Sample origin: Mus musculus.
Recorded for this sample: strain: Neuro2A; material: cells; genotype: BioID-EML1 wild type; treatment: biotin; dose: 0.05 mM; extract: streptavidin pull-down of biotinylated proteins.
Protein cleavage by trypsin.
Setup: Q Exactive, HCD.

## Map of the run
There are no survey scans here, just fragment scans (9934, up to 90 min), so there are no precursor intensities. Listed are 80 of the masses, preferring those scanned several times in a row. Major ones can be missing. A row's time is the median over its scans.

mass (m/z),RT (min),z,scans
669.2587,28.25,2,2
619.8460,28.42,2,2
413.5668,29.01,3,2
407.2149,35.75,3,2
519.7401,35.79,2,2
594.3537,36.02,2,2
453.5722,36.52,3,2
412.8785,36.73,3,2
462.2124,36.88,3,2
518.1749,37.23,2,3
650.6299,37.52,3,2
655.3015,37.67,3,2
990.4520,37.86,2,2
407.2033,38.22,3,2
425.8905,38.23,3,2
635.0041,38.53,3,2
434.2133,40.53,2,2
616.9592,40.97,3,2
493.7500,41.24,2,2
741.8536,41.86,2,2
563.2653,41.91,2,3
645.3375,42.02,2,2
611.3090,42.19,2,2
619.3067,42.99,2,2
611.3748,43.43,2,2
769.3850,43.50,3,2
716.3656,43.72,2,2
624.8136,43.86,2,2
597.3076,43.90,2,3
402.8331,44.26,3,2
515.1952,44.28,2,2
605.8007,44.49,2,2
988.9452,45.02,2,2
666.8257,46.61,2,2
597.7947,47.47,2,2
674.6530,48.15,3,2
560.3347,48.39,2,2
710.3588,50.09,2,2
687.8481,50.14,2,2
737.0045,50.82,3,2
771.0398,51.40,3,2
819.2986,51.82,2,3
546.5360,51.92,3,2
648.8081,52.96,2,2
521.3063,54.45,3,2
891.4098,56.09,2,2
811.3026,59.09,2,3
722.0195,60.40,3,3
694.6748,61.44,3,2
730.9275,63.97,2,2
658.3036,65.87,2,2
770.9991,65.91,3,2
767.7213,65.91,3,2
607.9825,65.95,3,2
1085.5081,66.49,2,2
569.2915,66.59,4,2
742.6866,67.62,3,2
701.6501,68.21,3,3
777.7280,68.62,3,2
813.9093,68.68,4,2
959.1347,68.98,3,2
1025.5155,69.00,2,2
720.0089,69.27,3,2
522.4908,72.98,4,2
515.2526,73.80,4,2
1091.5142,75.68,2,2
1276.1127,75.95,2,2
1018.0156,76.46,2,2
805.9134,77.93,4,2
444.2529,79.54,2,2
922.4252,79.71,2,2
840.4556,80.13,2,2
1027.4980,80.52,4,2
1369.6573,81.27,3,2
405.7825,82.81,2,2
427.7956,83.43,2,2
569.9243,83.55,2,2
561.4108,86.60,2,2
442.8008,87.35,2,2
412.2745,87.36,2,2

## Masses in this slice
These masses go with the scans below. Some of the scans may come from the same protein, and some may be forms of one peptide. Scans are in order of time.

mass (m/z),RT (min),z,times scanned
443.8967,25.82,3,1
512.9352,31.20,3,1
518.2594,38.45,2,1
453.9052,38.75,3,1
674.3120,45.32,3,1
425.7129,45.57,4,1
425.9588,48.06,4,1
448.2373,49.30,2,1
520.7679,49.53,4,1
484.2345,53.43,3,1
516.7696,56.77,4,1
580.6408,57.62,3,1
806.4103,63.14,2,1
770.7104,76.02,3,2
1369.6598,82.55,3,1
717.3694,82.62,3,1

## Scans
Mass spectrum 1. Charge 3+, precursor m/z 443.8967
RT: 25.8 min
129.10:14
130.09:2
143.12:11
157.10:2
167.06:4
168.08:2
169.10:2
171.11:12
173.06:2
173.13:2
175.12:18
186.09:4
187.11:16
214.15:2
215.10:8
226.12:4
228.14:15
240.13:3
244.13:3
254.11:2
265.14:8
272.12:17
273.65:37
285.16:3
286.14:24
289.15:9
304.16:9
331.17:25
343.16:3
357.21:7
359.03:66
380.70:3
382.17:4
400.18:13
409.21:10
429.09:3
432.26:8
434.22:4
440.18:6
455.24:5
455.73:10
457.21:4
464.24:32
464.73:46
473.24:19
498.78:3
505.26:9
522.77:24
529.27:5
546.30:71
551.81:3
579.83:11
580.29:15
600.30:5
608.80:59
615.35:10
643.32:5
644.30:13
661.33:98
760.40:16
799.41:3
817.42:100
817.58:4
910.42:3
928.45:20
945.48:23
Proposed sequence: LGDVQGVN(deam)NKER
Confidence: very high, 99%
Lower-ranked matches: none
Fragment ions: internal GV-28 at 129.10, a2 at 143.12, internal GV at 157.10, b2 at 171.11, internal GD at 173.06, y1 at 175.12, internal QG at 186.09, internal DV-28 at 187.11, internal DV at 215.10, internal VQ at 228.14, y4-17^2 at 265.14, internal GDV at 272.12, y4^2 at 273.65, internal VQG at 285.16, b3 at 286.14, y2 at 304.16, y5^2 at 331.17, internal DVQ at 343.16, y6^2 at 380.70, internal GDVQ at 400.18, y7^2 at 409.21, y3 at 432.26, y8-18^2 at 464.24, y8-17^2 at 464.73, y8^2 at 473.24, b10-17^2 at 505.26, y9^2 at 522.77, y4-17 at 529.27, y4 at 546.30, y10^2 at 580.29, y11^2 at 608.80, y5-18 at 643.32, y5-17 at 644.30, y5 at 661.33, y6 at 760.40, y7-18 at 799.41, y7 at 817.42, y8-17 at 928.45, y8 at 945.48

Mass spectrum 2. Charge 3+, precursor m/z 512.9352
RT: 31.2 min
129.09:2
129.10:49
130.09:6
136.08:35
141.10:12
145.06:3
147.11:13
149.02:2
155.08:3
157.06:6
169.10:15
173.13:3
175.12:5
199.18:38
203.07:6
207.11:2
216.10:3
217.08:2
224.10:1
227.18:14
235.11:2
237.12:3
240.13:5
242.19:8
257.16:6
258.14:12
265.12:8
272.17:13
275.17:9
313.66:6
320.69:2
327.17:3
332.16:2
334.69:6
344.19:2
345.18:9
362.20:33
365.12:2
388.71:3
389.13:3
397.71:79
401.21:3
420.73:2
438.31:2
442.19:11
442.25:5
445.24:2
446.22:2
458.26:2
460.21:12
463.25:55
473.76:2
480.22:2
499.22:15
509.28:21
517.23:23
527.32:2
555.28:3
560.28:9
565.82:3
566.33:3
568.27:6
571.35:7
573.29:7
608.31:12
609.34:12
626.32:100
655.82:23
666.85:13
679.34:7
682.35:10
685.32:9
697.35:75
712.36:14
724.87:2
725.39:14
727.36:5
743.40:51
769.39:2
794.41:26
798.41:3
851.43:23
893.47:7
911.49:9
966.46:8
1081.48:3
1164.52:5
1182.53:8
Proposed sequence: LLKTDN(deam)GPAYTSQK
Confidence: very high, 99%
Lower-ranked matches: none
Fragment ions: y1-18 at 129.10, y1-17 at 130.09, imm Y at 136.08, internal PA-28 at 141.10, y1 at 147.11, internal GP at 155.08, internal PA at 169.10, a2 at 199.18, internal AY-28 at 207.11, internal SQ at 216.10, internal TD at 217.08, b2 at 227.18, internal AY at 235.11, internal YT-28 at 237.12, internal LK at 242.19, y2-18 at 257.16, y2-17 at 258.14, internal YT at 265.12, y2 at 275.17, y5^2 at 313.66, internal PAY at 332.16, b6-18^2 at 334.69, y3-18 at 344.19, y3-17 at 345.18, y3 at 362.20, y7-18^2 at 388.71, internal TDN(deam)G at 389.13, y7^2 at 397.71, b8^2 at 420.73, b4-18 at 438.31, y4-18 at 445.24, y4-17 at 446.22, internal LKTD at 458.26, internal KTDN(deam) at 460.21, y4 at 463.25, b5 at 571.35, y5-18 at 608.31, y5 at 626.32, y12^2 at 655.82, y6-18 at 679.34, y6 at 697.35, y13^2 at 712.36, b7-18 at 725.39, b7 at 743.40, y7 at 794.41, y8 at 851.43, b9-18 at 893.47, b9 at 911.49, y9 at 966.46, y10 at 1081.48, y11-18 at 1164.52, y11 at 1182.53

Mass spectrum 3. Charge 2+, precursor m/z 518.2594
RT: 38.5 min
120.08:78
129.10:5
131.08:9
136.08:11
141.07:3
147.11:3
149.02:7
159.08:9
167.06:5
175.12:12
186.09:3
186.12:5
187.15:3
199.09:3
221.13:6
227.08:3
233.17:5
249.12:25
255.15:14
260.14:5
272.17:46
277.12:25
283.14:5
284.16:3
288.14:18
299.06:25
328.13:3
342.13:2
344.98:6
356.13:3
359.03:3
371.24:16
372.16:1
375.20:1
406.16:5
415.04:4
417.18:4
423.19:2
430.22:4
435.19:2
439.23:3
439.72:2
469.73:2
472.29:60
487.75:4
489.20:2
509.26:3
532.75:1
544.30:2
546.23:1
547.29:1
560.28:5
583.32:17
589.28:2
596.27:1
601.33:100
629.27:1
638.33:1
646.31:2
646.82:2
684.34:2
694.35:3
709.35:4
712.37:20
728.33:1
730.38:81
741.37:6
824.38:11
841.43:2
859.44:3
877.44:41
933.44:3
Proposed sequence: GTFEETVPR
Confidence: very high, 99%
Lower-ranked matches: none
Fragment ions: imm F at 120.08, a2 at 131.08, b2-18 at 141.07, b2 at 159.08, y1 at 175.12, internal TF-28 at 221.13, internal TF at 249.12, y2-17 at 255.15, y2 at 272.17, internal FE at 277.12, b3-18 at 288.14, y3 at 371.24, internal FEE at 406.16, b4-18 at 417.18, y7-18^2 at 430.22, b4 at 435.19, y7^2 at 439.23, y4 at 472.29, precursor-18^2 at 509.26, b5-18 at 546.23, y5-18 at 583.32, y5 at 601.33, y6-18 at 712.37, y6 at 730.38, y7-18 at 859.44, y7 at 877.44

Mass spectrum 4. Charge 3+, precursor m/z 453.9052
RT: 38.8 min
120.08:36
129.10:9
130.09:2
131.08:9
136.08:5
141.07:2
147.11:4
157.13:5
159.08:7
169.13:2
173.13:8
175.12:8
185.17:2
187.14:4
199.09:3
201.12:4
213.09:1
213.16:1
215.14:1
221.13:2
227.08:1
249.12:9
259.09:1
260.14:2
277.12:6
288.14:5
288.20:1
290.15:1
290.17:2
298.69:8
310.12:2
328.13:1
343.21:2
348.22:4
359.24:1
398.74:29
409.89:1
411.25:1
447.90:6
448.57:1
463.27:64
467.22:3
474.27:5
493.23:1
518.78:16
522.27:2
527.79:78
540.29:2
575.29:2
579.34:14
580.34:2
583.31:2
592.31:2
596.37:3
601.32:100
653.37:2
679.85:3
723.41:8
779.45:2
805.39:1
Relative to scan 3, the neutral mass is about 324.19 Da heavier. The peaks in common include scan 3's b2 and y1. Moved by the same mass, divided by the ion's charge: that scan's y7^2 to 601.32 (y10^2 here).
Proposed sequence: GTFEETVPRAPR
Confidence: very high, 99%
Lower-ranked matches: none
Fragment ions: imm F at 120.08, a2 at 131.08, b2-18 at 141.07, b2 at 159.08, internal TV-28 at 173.13, y1 at 175.12, internal TV at 201.12, internal TF-28 at 221.13, internal TF at 249.12, internal EE at 259.09, internal FE at 277.12, b3-18 at 288.14, y5-17^2 at 290.17, y5^2 at 298.69, y3 at 343.21, y6^2 at 348.22, y7^2 at 398.74, precursor-18^3 at 447.90, y8^2 at 463.27, y9-18^2 at 518.78, y9^2 at 527.79, y5-17 at 579.34, y10-18^2 at 592.31, y10^2 at 601.32, y7-17 at 779.45

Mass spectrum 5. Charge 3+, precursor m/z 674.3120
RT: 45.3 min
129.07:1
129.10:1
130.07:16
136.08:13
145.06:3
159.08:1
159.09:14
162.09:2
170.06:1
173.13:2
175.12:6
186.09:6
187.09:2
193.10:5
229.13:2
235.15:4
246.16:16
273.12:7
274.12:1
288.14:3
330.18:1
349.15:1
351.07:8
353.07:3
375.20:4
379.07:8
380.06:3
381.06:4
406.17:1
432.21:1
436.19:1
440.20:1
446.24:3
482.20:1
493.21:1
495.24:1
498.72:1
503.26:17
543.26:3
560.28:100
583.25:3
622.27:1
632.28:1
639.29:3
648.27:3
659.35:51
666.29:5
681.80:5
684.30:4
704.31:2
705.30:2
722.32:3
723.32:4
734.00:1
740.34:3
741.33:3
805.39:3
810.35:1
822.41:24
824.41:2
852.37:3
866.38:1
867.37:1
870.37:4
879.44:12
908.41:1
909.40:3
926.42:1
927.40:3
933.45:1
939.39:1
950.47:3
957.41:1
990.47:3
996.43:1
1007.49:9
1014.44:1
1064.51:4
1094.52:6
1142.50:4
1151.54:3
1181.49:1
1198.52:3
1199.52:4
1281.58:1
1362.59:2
Proposed sequence: no reliable match

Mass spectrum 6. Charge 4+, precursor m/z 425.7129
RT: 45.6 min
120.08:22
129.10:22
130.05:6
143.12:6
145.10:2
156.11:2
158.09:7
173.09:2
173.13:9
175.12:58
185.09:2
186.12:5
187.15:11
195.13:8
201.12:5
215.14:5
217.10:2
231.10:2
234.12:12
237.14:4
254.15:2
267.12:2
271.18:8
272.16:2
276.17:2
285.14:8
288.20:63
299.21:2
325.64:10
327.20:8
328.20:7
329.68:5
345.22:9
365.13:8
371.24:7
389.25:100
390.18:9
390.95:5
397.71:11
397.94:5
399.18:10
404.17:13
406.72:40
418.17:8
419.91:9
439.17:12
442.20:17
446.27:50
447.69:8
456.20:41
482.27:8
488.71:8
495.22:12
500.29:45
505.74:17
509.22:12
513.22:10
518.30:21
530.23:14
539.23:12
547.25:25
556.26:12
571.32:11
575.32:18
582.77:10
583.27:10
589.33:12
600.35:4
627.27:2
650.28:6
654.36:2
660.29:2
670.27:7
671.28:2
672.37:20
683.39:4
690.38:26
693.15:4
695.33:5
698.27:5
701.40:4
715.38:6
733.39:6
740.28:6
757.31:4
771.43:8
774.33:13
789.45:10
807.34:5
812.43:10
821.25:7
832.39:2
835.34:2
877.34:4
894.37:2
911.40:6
Proposed sequence: NFHNNFHVTAETLR
Confidence: very high, 99%
Lower-ranked matches: none
Fragment ions: imm F at 120.08, internal TA-28 at 145.10, y1-17 at 158.09, internal TA at 173.09, internal VT-28 at 173.13, y1 at 175.12, y3-18^2 at 186.12, internal TL-28 at 187.15, y3^2 at 195.13, internal VT at 201.12, internal TL at 215.14, internal ET at 231.10, a2 at 234.12, internal HV at 237.14, internal VTA-18 at 254.15, y2-17 at 271.18, internal VTA at 272.16, internal FH at 285.14, y2 at 288.20, y3-18 at 371.24, y3 at 389.25, b3 at 399.18, b7-17^2 at 447.69, b7^2 at 456.20, y4-18 at 500.29, b8^2 at 505.74, b4 at 513.22, y4 at 518.30, b9-18^2 at 547.25, b9^2 at 556.26, y5-18 at 571.32, b10-18^2 at 582.77, b10-17^2 at 583.27, y5 at 589.33, b5 at 627.27, y6-18 at 672.37, y6 at 690.38, b6-17 at 757.31, y7-18 at 771.43, b6 at 774.33, y7 at 789.45, b7-17 at 894.37, b7 at 911.40
Probably co-isolated: FKGLPGTEGTLR (3+, m/z 425.91): b2 at 276.17, b4 at 446.27, y5 at 575.32, b6 at 600.35, b7 at 701.40, y7 at 733.39

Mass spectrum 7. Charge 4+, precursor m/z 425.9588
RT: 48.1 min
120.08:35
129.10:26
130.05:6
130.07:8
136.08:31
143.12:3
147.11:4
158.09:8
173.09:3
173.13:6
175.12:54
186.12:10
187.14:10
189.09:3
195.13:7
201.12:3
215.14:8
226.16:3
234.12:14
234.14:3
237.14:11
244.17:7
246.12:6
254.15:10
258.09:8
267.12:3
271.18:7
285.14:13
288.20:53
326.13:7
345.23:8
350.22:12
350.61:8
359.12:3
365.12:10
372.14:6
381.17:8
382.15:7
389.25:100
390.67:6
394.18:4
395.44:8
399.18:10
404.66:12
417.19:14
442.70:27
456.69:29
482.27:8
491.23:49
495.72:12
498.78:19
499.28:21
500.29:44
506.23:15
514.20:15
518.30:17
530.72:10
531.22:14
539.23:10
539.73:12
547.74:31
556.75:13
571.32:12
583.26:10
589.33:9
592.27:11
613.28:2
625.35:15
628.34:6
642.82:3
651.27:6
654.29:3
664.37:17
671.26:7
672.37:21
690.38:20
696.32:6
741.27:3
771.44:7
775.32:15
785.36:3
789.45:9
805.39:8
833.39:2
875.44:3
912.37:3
Relative to scan 6, the neutral mass is about 0.98 Da heavier. Shared peaks include that scan's y1, y2, y3, y3^2, y4, y5, y6 and y7. Shifted by that mass, divided by the ion's charge: that scan's b4 to 514.20, b6 to 775.32, b7 to 912.37, b7^2 to 456.69, b8^2 to 506.23.
Proposed sequence: NFHN(deam)NFHVTAETLR
Confidence: low, 60%
Lower-ranked matches: N(deam)FHNNFHVTAETLR - very low, 20%; NFHNN(deam)FHVTAETLR - very low, 15%
These differ only in where the modification sits.
Fragment ions (top candidate): imm F at 120.08, y1-17 at 158.09, internal TA at 173.09, internal VT-28 at 173.13, y1 at 175.12, y3-18^2 at 186.12, internal TL-28 at 187.14, y3^2 at 195.13, internal VT at 201.12, internal TL at 215.14, a2 at 234.12, internal HV at 237.14, y2-17 at 271.18, internal FH at 285.14, y2 at 288.20, b3-18 at 381.17, b3-17 at 382.15, y3 at 389.25, b3 at 399.18, b7^2 at 456.69, y4-18 at 500.29, b8^2 at 506.23, b4 at 514.20, y4 at 518.30, b9-18^2 at 547.74, b9^2 at 556.75, y5-18 at 571.32, b10-18^2 at 583.26, y5 at 589.33, b10^2 at 592.27, y11-18^2 at 642.82, y6-18 at 672.37, y6 at 690.38, y7-18 at 771.44, b6 at 775.32, y7 at 789.45, b7 at 912.37

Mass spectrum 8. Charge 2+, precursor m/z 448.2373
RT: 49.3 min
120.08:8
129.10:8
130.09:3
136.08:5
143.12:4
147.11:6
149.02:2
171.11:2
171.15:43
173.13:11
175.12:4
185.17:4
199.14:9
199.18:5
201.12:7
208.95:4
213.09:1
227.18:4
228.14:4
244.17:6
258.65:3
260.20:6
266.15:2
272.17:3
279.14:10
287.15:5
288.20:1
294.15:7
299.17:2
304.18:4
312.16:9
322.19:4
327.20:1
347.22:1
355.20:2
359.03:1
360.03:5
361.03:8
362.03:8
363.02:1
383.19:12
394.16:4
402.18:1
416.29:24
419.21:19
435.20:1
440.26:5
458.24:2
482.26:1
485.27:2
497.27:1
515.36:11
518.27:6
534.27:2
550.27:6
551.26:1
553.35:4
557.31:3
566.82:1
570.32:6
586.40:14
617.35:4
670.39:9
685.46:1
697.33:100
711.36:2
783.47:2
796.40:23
Proposed sequence: VVFRDPY
Confidence: high, 95%
Lower-ranked matches: none
Fragment ions: imm F at 120.08, imm Y at 136.08, a2 at 171.15, b2 at 199.14, internal DP at 213.09, y2 at 279.14, internal FR at 304.18, y3 at 394.16, internal FRD at 419.21, internal VFRD at 518.27, y4 at 550.27, b5 at 617.35, y5 at 697.33, y6 at 796.40

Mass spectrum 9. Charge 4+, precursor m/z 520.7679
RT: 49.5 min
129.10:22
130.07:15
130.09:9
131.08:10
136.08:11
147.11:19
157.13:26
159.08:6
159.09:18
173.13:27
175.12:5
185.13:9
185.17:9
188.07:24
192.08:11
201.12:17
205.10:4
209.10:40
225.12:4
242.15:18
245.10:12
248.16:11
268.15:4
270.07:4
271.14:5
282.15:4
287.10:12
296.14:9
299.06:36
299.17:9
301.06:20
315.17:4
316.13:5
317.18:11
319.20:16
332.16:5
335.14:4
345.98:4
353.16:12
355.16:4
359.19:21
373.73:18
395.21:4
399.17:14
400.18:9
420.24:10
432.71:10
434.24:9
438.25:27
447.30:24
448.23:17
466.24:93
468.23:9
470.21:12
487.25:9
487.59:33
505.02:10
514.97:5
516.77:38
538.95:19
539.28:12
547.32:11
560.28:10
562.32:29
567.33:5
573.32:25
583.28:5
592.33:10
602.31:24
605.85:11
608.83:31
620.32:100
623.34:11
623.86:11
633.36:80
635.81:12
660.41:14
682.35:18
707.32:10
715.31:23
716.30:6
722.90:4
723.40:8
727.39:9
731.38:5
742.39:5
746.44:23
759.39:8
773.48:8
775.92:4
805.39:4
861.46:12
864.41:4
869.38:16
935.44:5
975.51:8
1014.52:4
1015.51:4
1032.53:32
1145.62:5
Proposed sequence: AHSGLPGPM(ox)ALGNDLADKATK
Confidence: very high, 99%
Lower-ranked matches: none
Fragment ions: y1-18 at 129.10, y1-17 at 130.09, y1 at 147.11, internal AL-28 at 157.13, internal AL at 185.13, b2 at 209.10, internal ALG at 242.15, internal PM(ox) at 245.10, y2 at 248.16, b6^2 at 282.15, internal GND at 287.10, b3 at 296.14, internal ADK at 315.17, internal PM(ox)A at 316.13, y6^2 at 317.18, y3 at 319.20, internal M(ox)AL at 332.16, b4-18 at 335.14, b4 at 353.16, b8^2 at 359.19, y7^2 at 373.73, internal HSGL at 395.21, internal PGPM(ox) at 399.17, internal LGND at 400.18, b9^2 at 432.71, a5 at 438.25, y4 at 447.30, b5-18 at 448.23, b5 at 466.24, b10^2 at 468.23, internal PGPM(ox)A at 470.21, y14^3 at 487.59, y10^2 at 516.77, y16^3 at 538.95, y5 at 562.32, y11^2 at 573.32, a7 at 592.33, b7-18 at 602.31, y12^2 at 608.83, b7 at 620.32, y6 at 633.36, y13^2 at 682.35, y15-64^2 at 727.39, y7 at 746.44, y15^2 at 759.39, b9 at 864.41, b10 at 935.44, y9 at 975.51, y10-18 at 1014.52, y10-17 at 1015.51, y10 at 1032.53, y11 at 1145.62

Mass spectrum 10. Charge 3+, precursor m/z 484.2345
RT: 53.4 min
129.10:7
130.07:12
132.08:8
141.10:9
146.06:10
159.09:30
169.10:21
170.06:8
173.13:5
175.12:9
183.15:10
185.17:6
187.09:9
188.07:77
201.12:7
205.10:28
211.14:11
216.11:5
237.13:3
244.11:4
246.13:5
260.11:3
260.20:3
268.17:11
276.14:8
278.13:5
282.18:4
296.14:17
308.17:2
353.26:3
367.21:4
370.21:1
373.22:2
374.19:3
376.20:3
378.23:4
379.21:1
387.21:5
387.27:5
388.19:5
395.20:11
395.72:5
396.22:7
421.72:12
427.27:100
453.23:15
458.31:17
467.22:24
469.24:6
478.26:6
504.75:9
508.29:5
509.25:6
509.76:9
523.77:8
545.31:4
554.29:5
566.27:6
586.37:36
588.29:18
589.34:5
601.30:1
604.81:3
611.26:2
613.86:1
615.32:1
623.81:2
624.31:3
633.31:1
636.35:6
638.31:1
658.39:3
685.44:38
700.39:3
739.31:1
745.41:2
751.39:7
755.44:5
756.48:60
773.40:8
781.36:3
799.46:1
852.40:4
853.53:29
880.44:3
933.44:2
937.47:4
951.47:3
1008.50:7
Proposed sequence: ASHVIQHC(cam)LEAW
Confidence: very high, 99%
Lower-ranked matches: none
Fragment ions: imm W at 159.09, y1-18 at 187.09, y1 at 205.10, y2 at 276.14, b3-18 at 278.13, b3 at 296.14, a4 at 367.21, internal IQH at 379.21, b7^2 at 387.21, b4 at 395.20, b8^2 at 467.22, b5 at 508.29, b9^2 at 523.77, b10^2 at 588.29, b11^2 at 623.81, b11^2+i at 624.31, b6 at 636.35, y10-17^2 at 638.31, a7 at 745.41, b7 at 773.40, b8 at 933.44

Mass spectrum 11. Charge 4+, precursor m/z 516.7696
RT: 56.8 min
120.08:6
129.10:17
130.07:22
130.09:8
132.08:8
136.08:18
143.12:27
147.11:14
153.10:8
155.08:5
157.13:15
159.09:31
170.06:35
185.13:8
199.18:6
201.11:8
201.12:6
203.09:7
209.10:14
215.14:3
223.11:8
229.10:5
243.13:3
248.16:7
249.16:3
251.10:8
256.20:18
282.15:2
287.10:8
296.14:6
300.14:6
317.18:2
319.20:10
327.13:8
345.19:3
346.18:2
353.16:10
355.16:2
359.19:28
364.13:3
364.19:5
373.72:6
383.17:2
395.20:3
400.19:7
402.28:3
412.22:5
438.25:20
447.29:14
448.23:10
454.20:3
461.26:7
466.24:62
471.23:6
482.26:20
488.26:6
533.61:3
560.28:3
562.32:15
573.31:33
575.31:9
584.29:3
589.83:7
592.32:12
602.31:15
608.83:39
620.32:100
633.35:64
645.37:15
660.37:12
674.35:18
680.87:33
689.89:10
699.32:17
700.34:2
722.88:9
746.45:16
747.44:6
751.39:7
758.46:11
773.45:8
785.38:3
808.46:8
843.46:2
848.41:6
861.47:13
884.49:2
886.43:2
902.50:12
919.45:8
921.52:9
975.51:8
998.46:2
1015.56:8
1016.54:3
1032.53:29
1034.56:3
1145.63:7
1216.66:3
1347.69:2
Relative to scan 9, the neutral mass is about 15.99 Da lighter. Shared peaks include that scan's y6, y6^2, y7, y7^2, y9, y11, y11^2 and y12^2. Moved by the same mass, divided by the ion's charge: scan 9's b9 to 848.41, b10 to 919.45, y13^2 to 674.35, y14^3 to 482.26, y15^2 to 751.39.
Proposed sequence: AHSGLPGPMALGNDLADKATK
Confidence: very high, 99%
Lower-ranked matches: none
Fragment ions: y1-18 at 129.10, y1-17 at 130.09, y1 at 147.11, internal PG at 155.08, internal AL-28 at 157.13, internal AL at 185.13, internal PM-28 at 201.11, internal MA at 203.09, b2 at 209.10, internal PM at 229.10, y2 at 248.16, b6^2 at 282.15, internal GND at 287.10, b3 at 296.14, internal PMA at 300.14, y6^2 at 317.18, y3 at 319.20, b4 at 353.16, b8^2 at 359.19, y7^2 at 373.72, internal LGND at 400.19, a5 at 438.25, y4 at 447.29, b5-18 at 448.23, b5 at 466.24, y14^3 at 482.26, y9^2 at 488.26, y16^3 at 533.61, y5 at 562.32, y11^2 at 573.31, internal PMALGN at 584.29, a7 at 592.32, b13^2 at 602.31, y12^2 at 608.83, b7 at 620.32, y6 at 633.35, y13^2 at 674.35, y14^2 at 722.88, y7 at 746.45, y15^2 at 751.39, y8-18 at 843.46, b9 at 848.41, y8 at 861.47, b10 at 919.45, y9 at 975.51, b11 at 1032.53, y11 at 1145.63, y12 at 1216.66, y13 at 1347.69

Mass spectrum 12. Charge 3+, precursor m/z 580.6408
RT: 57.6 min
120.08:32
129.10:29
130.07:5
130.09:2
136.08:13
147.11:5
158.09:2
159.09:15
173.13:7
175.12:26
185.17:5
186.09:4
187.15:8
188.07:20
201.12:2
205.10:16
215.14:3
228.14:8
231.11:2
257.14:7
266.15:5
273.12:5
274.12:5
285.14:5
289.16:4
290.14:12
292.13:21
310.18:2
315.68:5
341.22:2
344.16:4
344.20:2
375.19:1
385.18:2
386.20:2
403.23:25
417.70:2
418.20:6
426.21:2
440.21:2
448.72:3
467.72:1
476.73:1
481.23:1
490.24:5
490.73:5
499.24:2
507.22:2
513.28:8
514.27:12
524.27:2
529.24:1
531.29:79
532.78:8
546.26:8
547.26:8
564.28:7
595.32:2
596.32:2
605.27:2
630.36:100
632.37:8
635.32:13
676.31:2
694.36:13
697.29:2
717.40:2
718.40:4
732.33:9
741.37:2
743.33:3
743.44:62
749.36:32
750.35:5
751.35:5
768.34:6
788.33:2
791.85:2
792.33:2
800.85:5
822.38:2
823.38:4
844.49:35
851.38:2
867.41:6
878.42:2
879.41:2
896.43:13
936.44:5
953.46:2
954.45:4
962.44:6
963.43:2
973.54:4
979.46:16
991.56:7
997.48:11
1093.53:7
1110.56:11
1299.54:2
Proposed sequence: KYGTNANFTLVQLDR
Confidence: very high, 99%
Lower-ranked matches: none
Fragment ions: imm F at 120.08, imm Y at 136.08, y1-17 at 158.09, y1 at 175.12, internal NA at 186.09, internal TL-28 at 187.15, internal TL at 215.14, internal VQ at 228.14, y4-18^2 at 257.14, y4^2 at 266.15, y2-17 at 273.12, y2 at 290.14, y5^2 at 315.68, internal LVQ at 341.22, internal GTNA at 344.16, y3-17 at 386.20, y3 at 403.23, b8^2 at 448.72, b9-18^2 at 490.24, b9-17^2 at 490.73, b9^2 at 499.24, y4-18 at 513.28, y4-17 at 514.27, y4 at 531.29, b5-18 at 546.26, b5 at 564.28, b11-18^2 at 596.32, y5 at 630.36, b6 at 635.32, b7-17 at 732.33, y6 at 743.44, b7 at 749.36, y7 at 844.49, b8-18 at 878.42, b8 at 896.43, y8-18 at 973.54, b9-18 at 979.46, y8 at 991.56, b9 at 997.48, b10-17 at 1093.53, b10 at 1110.56

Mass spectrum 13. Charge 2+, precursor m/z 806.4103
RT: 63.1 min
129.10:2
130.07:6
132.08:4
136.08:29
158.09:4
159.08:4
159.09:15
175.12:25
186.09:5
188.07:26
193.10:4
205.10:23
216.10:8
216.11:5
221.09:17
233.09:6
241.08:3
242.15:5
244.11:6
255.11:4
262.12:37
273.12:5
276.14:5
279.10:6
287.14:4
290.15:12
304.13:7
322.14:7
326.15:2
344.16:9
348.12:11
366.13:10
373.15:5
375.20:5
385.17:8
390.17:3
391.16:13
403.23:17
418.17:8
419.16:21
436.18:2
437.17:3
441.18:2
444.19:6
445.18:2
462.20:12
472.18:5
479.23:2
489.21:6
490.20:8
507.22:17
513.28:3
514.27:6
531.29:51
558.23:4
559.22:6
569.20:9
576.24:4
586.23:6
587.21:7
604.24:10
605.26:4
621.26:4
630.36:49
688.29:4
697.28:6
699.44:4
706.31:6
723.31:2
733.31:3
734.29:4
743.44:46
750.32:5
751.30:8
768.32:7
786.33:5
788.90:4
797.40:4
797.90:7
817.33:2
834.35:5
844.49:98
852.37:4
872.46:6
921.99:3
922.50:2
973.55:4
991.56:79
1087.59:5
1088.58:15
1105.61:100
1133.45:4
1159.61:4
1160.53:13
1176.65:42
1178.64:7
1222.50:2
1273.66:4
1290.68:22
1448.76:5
Against scan 12, the neutral mass is about 128.09 Da lighter. Recurring here: scan 12's y1, y2, y3, y4, y5, y6, y7 and y8. Shifted by that mass: scan 12's b5 to 436.18 (b4 here), b6 to 507.22 (b5 here), b7 to 621.26 (b6 here).
Proposed sequence: YGTNANFTLVQLDR
Confidence: very high, 99%
Lower-ranked matches: none
Fragment ions: imm Y at 136.08, y1-17 at 158.09, internal GT at 159.08, y1 at 175.12, internal NA at 186.09, a2 at 193.10, b2 at 221.09, internal QL at 242.15, internal NF at 262.12, y2-17 at 273.12, internal TNA at 287.14, y2 at 290.15, b3-18 at 304.13, b3 at 322.14, internal GTNA at 344.16, y3 at 403.23, b4-18 at 418.17, b4-17 at 419.16, b4 at 436.18, a5 at 479.23, b5-18 at 489.21, b5-17 at 490.20, b5 at 507.22, y4-18 at 513.28, y4-17 at 514.27, y4 at 531.29, b6-17 at 604.24, b6 at 621.26, y5 at 630.36, y6 at 743.44, b7-18 at 750.32, b7-17 at 751.30, precursor-18^2 at 797.40, precursor-17^2 at 797.90, y7 at 844.49, y8-18 at 973.55, y8 at 991.56, y9-18 at 1087.59, y9-17 at 1088.58, y9 at 1105.61, y10-17 at 1159.61, y10 at 1176.65, y11-17 at 1273.66, y11 at 1290.68, y13 at 1448.76

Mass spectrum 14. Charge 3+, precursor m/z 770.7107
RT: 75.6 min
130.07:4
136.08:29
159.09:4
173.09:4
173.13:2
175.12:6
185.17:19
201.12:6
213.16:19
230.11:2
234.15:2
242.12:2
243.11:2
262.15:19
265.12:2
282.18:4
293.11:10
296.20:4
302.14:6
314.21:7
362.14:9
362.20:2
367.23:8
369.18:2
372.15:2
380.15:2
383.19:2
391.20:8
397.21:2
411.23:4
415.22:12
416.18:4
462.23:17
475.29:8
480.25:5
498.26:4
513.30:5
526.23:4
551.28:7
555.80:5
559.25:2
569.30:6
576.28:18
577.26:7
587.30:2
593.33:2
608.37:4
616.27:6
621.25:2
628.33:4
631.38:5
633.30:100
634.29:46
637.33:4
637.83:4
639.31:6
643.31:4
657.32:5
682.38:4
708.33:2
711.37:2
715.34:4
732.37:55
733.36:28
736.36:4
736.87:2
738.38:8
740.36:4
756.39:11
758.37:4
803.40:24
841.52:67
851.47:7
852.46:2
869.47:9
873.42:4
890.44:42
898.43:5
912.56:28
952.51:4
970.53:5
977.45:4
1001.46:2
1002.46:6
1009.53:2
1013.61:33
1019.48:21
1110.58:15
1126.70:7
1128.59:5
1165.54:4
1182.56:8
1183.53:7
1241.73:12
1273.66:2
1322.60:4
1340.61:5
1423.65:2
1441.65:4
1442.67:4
Proposed sequence: none found

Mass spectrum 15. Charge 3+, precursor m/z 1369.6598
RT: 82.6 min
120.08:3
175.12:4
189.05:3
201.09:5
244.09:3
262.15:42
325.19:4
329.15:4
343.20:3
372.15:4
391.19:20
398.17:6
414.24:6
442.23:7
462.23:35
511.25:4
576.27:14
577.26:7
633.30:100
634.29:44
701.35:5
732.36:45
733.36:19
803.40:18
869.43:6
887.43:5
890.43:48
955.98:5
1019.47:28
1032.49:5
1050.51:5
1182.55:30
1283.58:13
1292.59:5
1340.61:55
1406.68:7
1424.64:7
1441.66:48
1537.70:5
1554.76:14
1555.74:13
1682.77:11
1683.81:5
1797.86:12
Proposed sequence: none found

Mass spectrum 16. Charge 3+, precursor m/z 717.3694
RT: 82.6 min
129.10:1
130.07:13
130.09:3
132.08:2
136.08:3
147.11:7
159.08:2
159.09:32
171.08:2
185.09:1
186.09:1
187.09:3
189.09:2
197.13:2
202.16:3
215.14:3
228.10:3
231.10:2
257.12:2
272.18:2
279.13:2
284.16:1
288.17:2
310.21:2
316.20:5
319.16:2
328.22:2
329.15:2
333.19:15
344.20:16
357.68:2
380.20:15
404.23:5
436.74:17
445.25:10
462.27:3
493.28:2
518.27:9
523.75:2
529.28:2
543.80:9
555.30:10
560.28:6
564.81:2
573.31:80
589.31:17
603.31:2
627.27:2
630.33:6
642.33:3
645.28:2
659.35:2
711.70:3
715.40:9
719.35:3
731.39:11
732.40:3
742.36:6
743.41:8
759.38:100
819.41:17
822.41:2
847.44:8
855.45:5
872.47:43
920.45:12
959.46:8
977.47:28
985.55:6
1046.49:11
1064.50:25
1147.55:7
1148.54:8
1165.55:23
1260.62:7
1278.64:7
Proposed sequence: C(cam)RGYPSYPALIIDPKM(ox)PR
Confidence: high, 85%
Lower-ranked matches: none
Fragment ions: imm Y at 136.08, y2 at 272.18, y6^2 at 380.20, y7^2 at 436.74, internal YPAL at 445.25, y8^2 at 493.28, precursor-17^3 at 711.70, y12^2 at 715.40, y6-17 at 742.36, y6 at 759.38, y7-17 at 855.45, y7 at 872.47, y8 at 985.55, b10-18 at 1147.55, b10-17 at 1148.54, b10 at 1165.55, b11-18 at 1260.62, b11 at 1278.64

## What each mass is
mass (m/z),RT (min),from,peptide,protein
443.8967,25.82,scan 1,LGDVQGVN(deam)NKER,gag-pol
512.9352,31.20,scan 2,LLKTDN(deam)GPAYTSQK,gag-pol
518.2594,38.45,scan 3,GTFEETVPR,gag-pol
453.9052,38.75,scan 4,GTFEETVPRAPR,gag-pol
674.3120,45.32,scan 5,unknown,-
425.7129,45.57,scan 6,NFHNNFHVTAETLR,gag-pol
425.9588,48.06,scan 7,NFHN(deam)NFHVTAETLR (site uncertain),gag-pol
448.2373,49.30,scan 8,VVFRDPY,Rpl8
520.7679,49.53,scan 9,AHSGLPGPM(ox)ALGNDLADKATK,gag-pol
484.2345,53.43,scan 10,ASHVIQHC(cam)LEAW,gag-pol
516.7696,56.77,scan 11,AHSGLPGPMALGNDLADKATK,gag-pol
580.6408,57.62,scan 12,KYGTNANFTLVQLDR,Iap
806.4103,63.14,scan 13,YGTNANFTLVQLDR,Iap
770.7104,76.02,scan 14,unknown,-
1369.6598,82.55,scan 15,unknown,-
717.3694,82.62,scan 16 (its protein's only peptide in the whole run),C(cam)RGYPSYPALIIDPKM(ox)PR,Brpf1 (or a close relative) (rests on one peptide)

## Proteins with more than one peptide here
- Scans 1, 2, 3, 4, 6, 7, 9, 10 and 11: 7 peptides of Putative gag-pol protein (gag-pol, Q1W5W7). These scans cover residues 732-752, 767-780, 859-870, 878-891, 934-945 and 1039-1050 of its 1067 residues.
- Scans 12 and 13: 2 peptides of IgE-binding protein (Iap, P03975). These scans cover residues 247-261 of its 557 residues.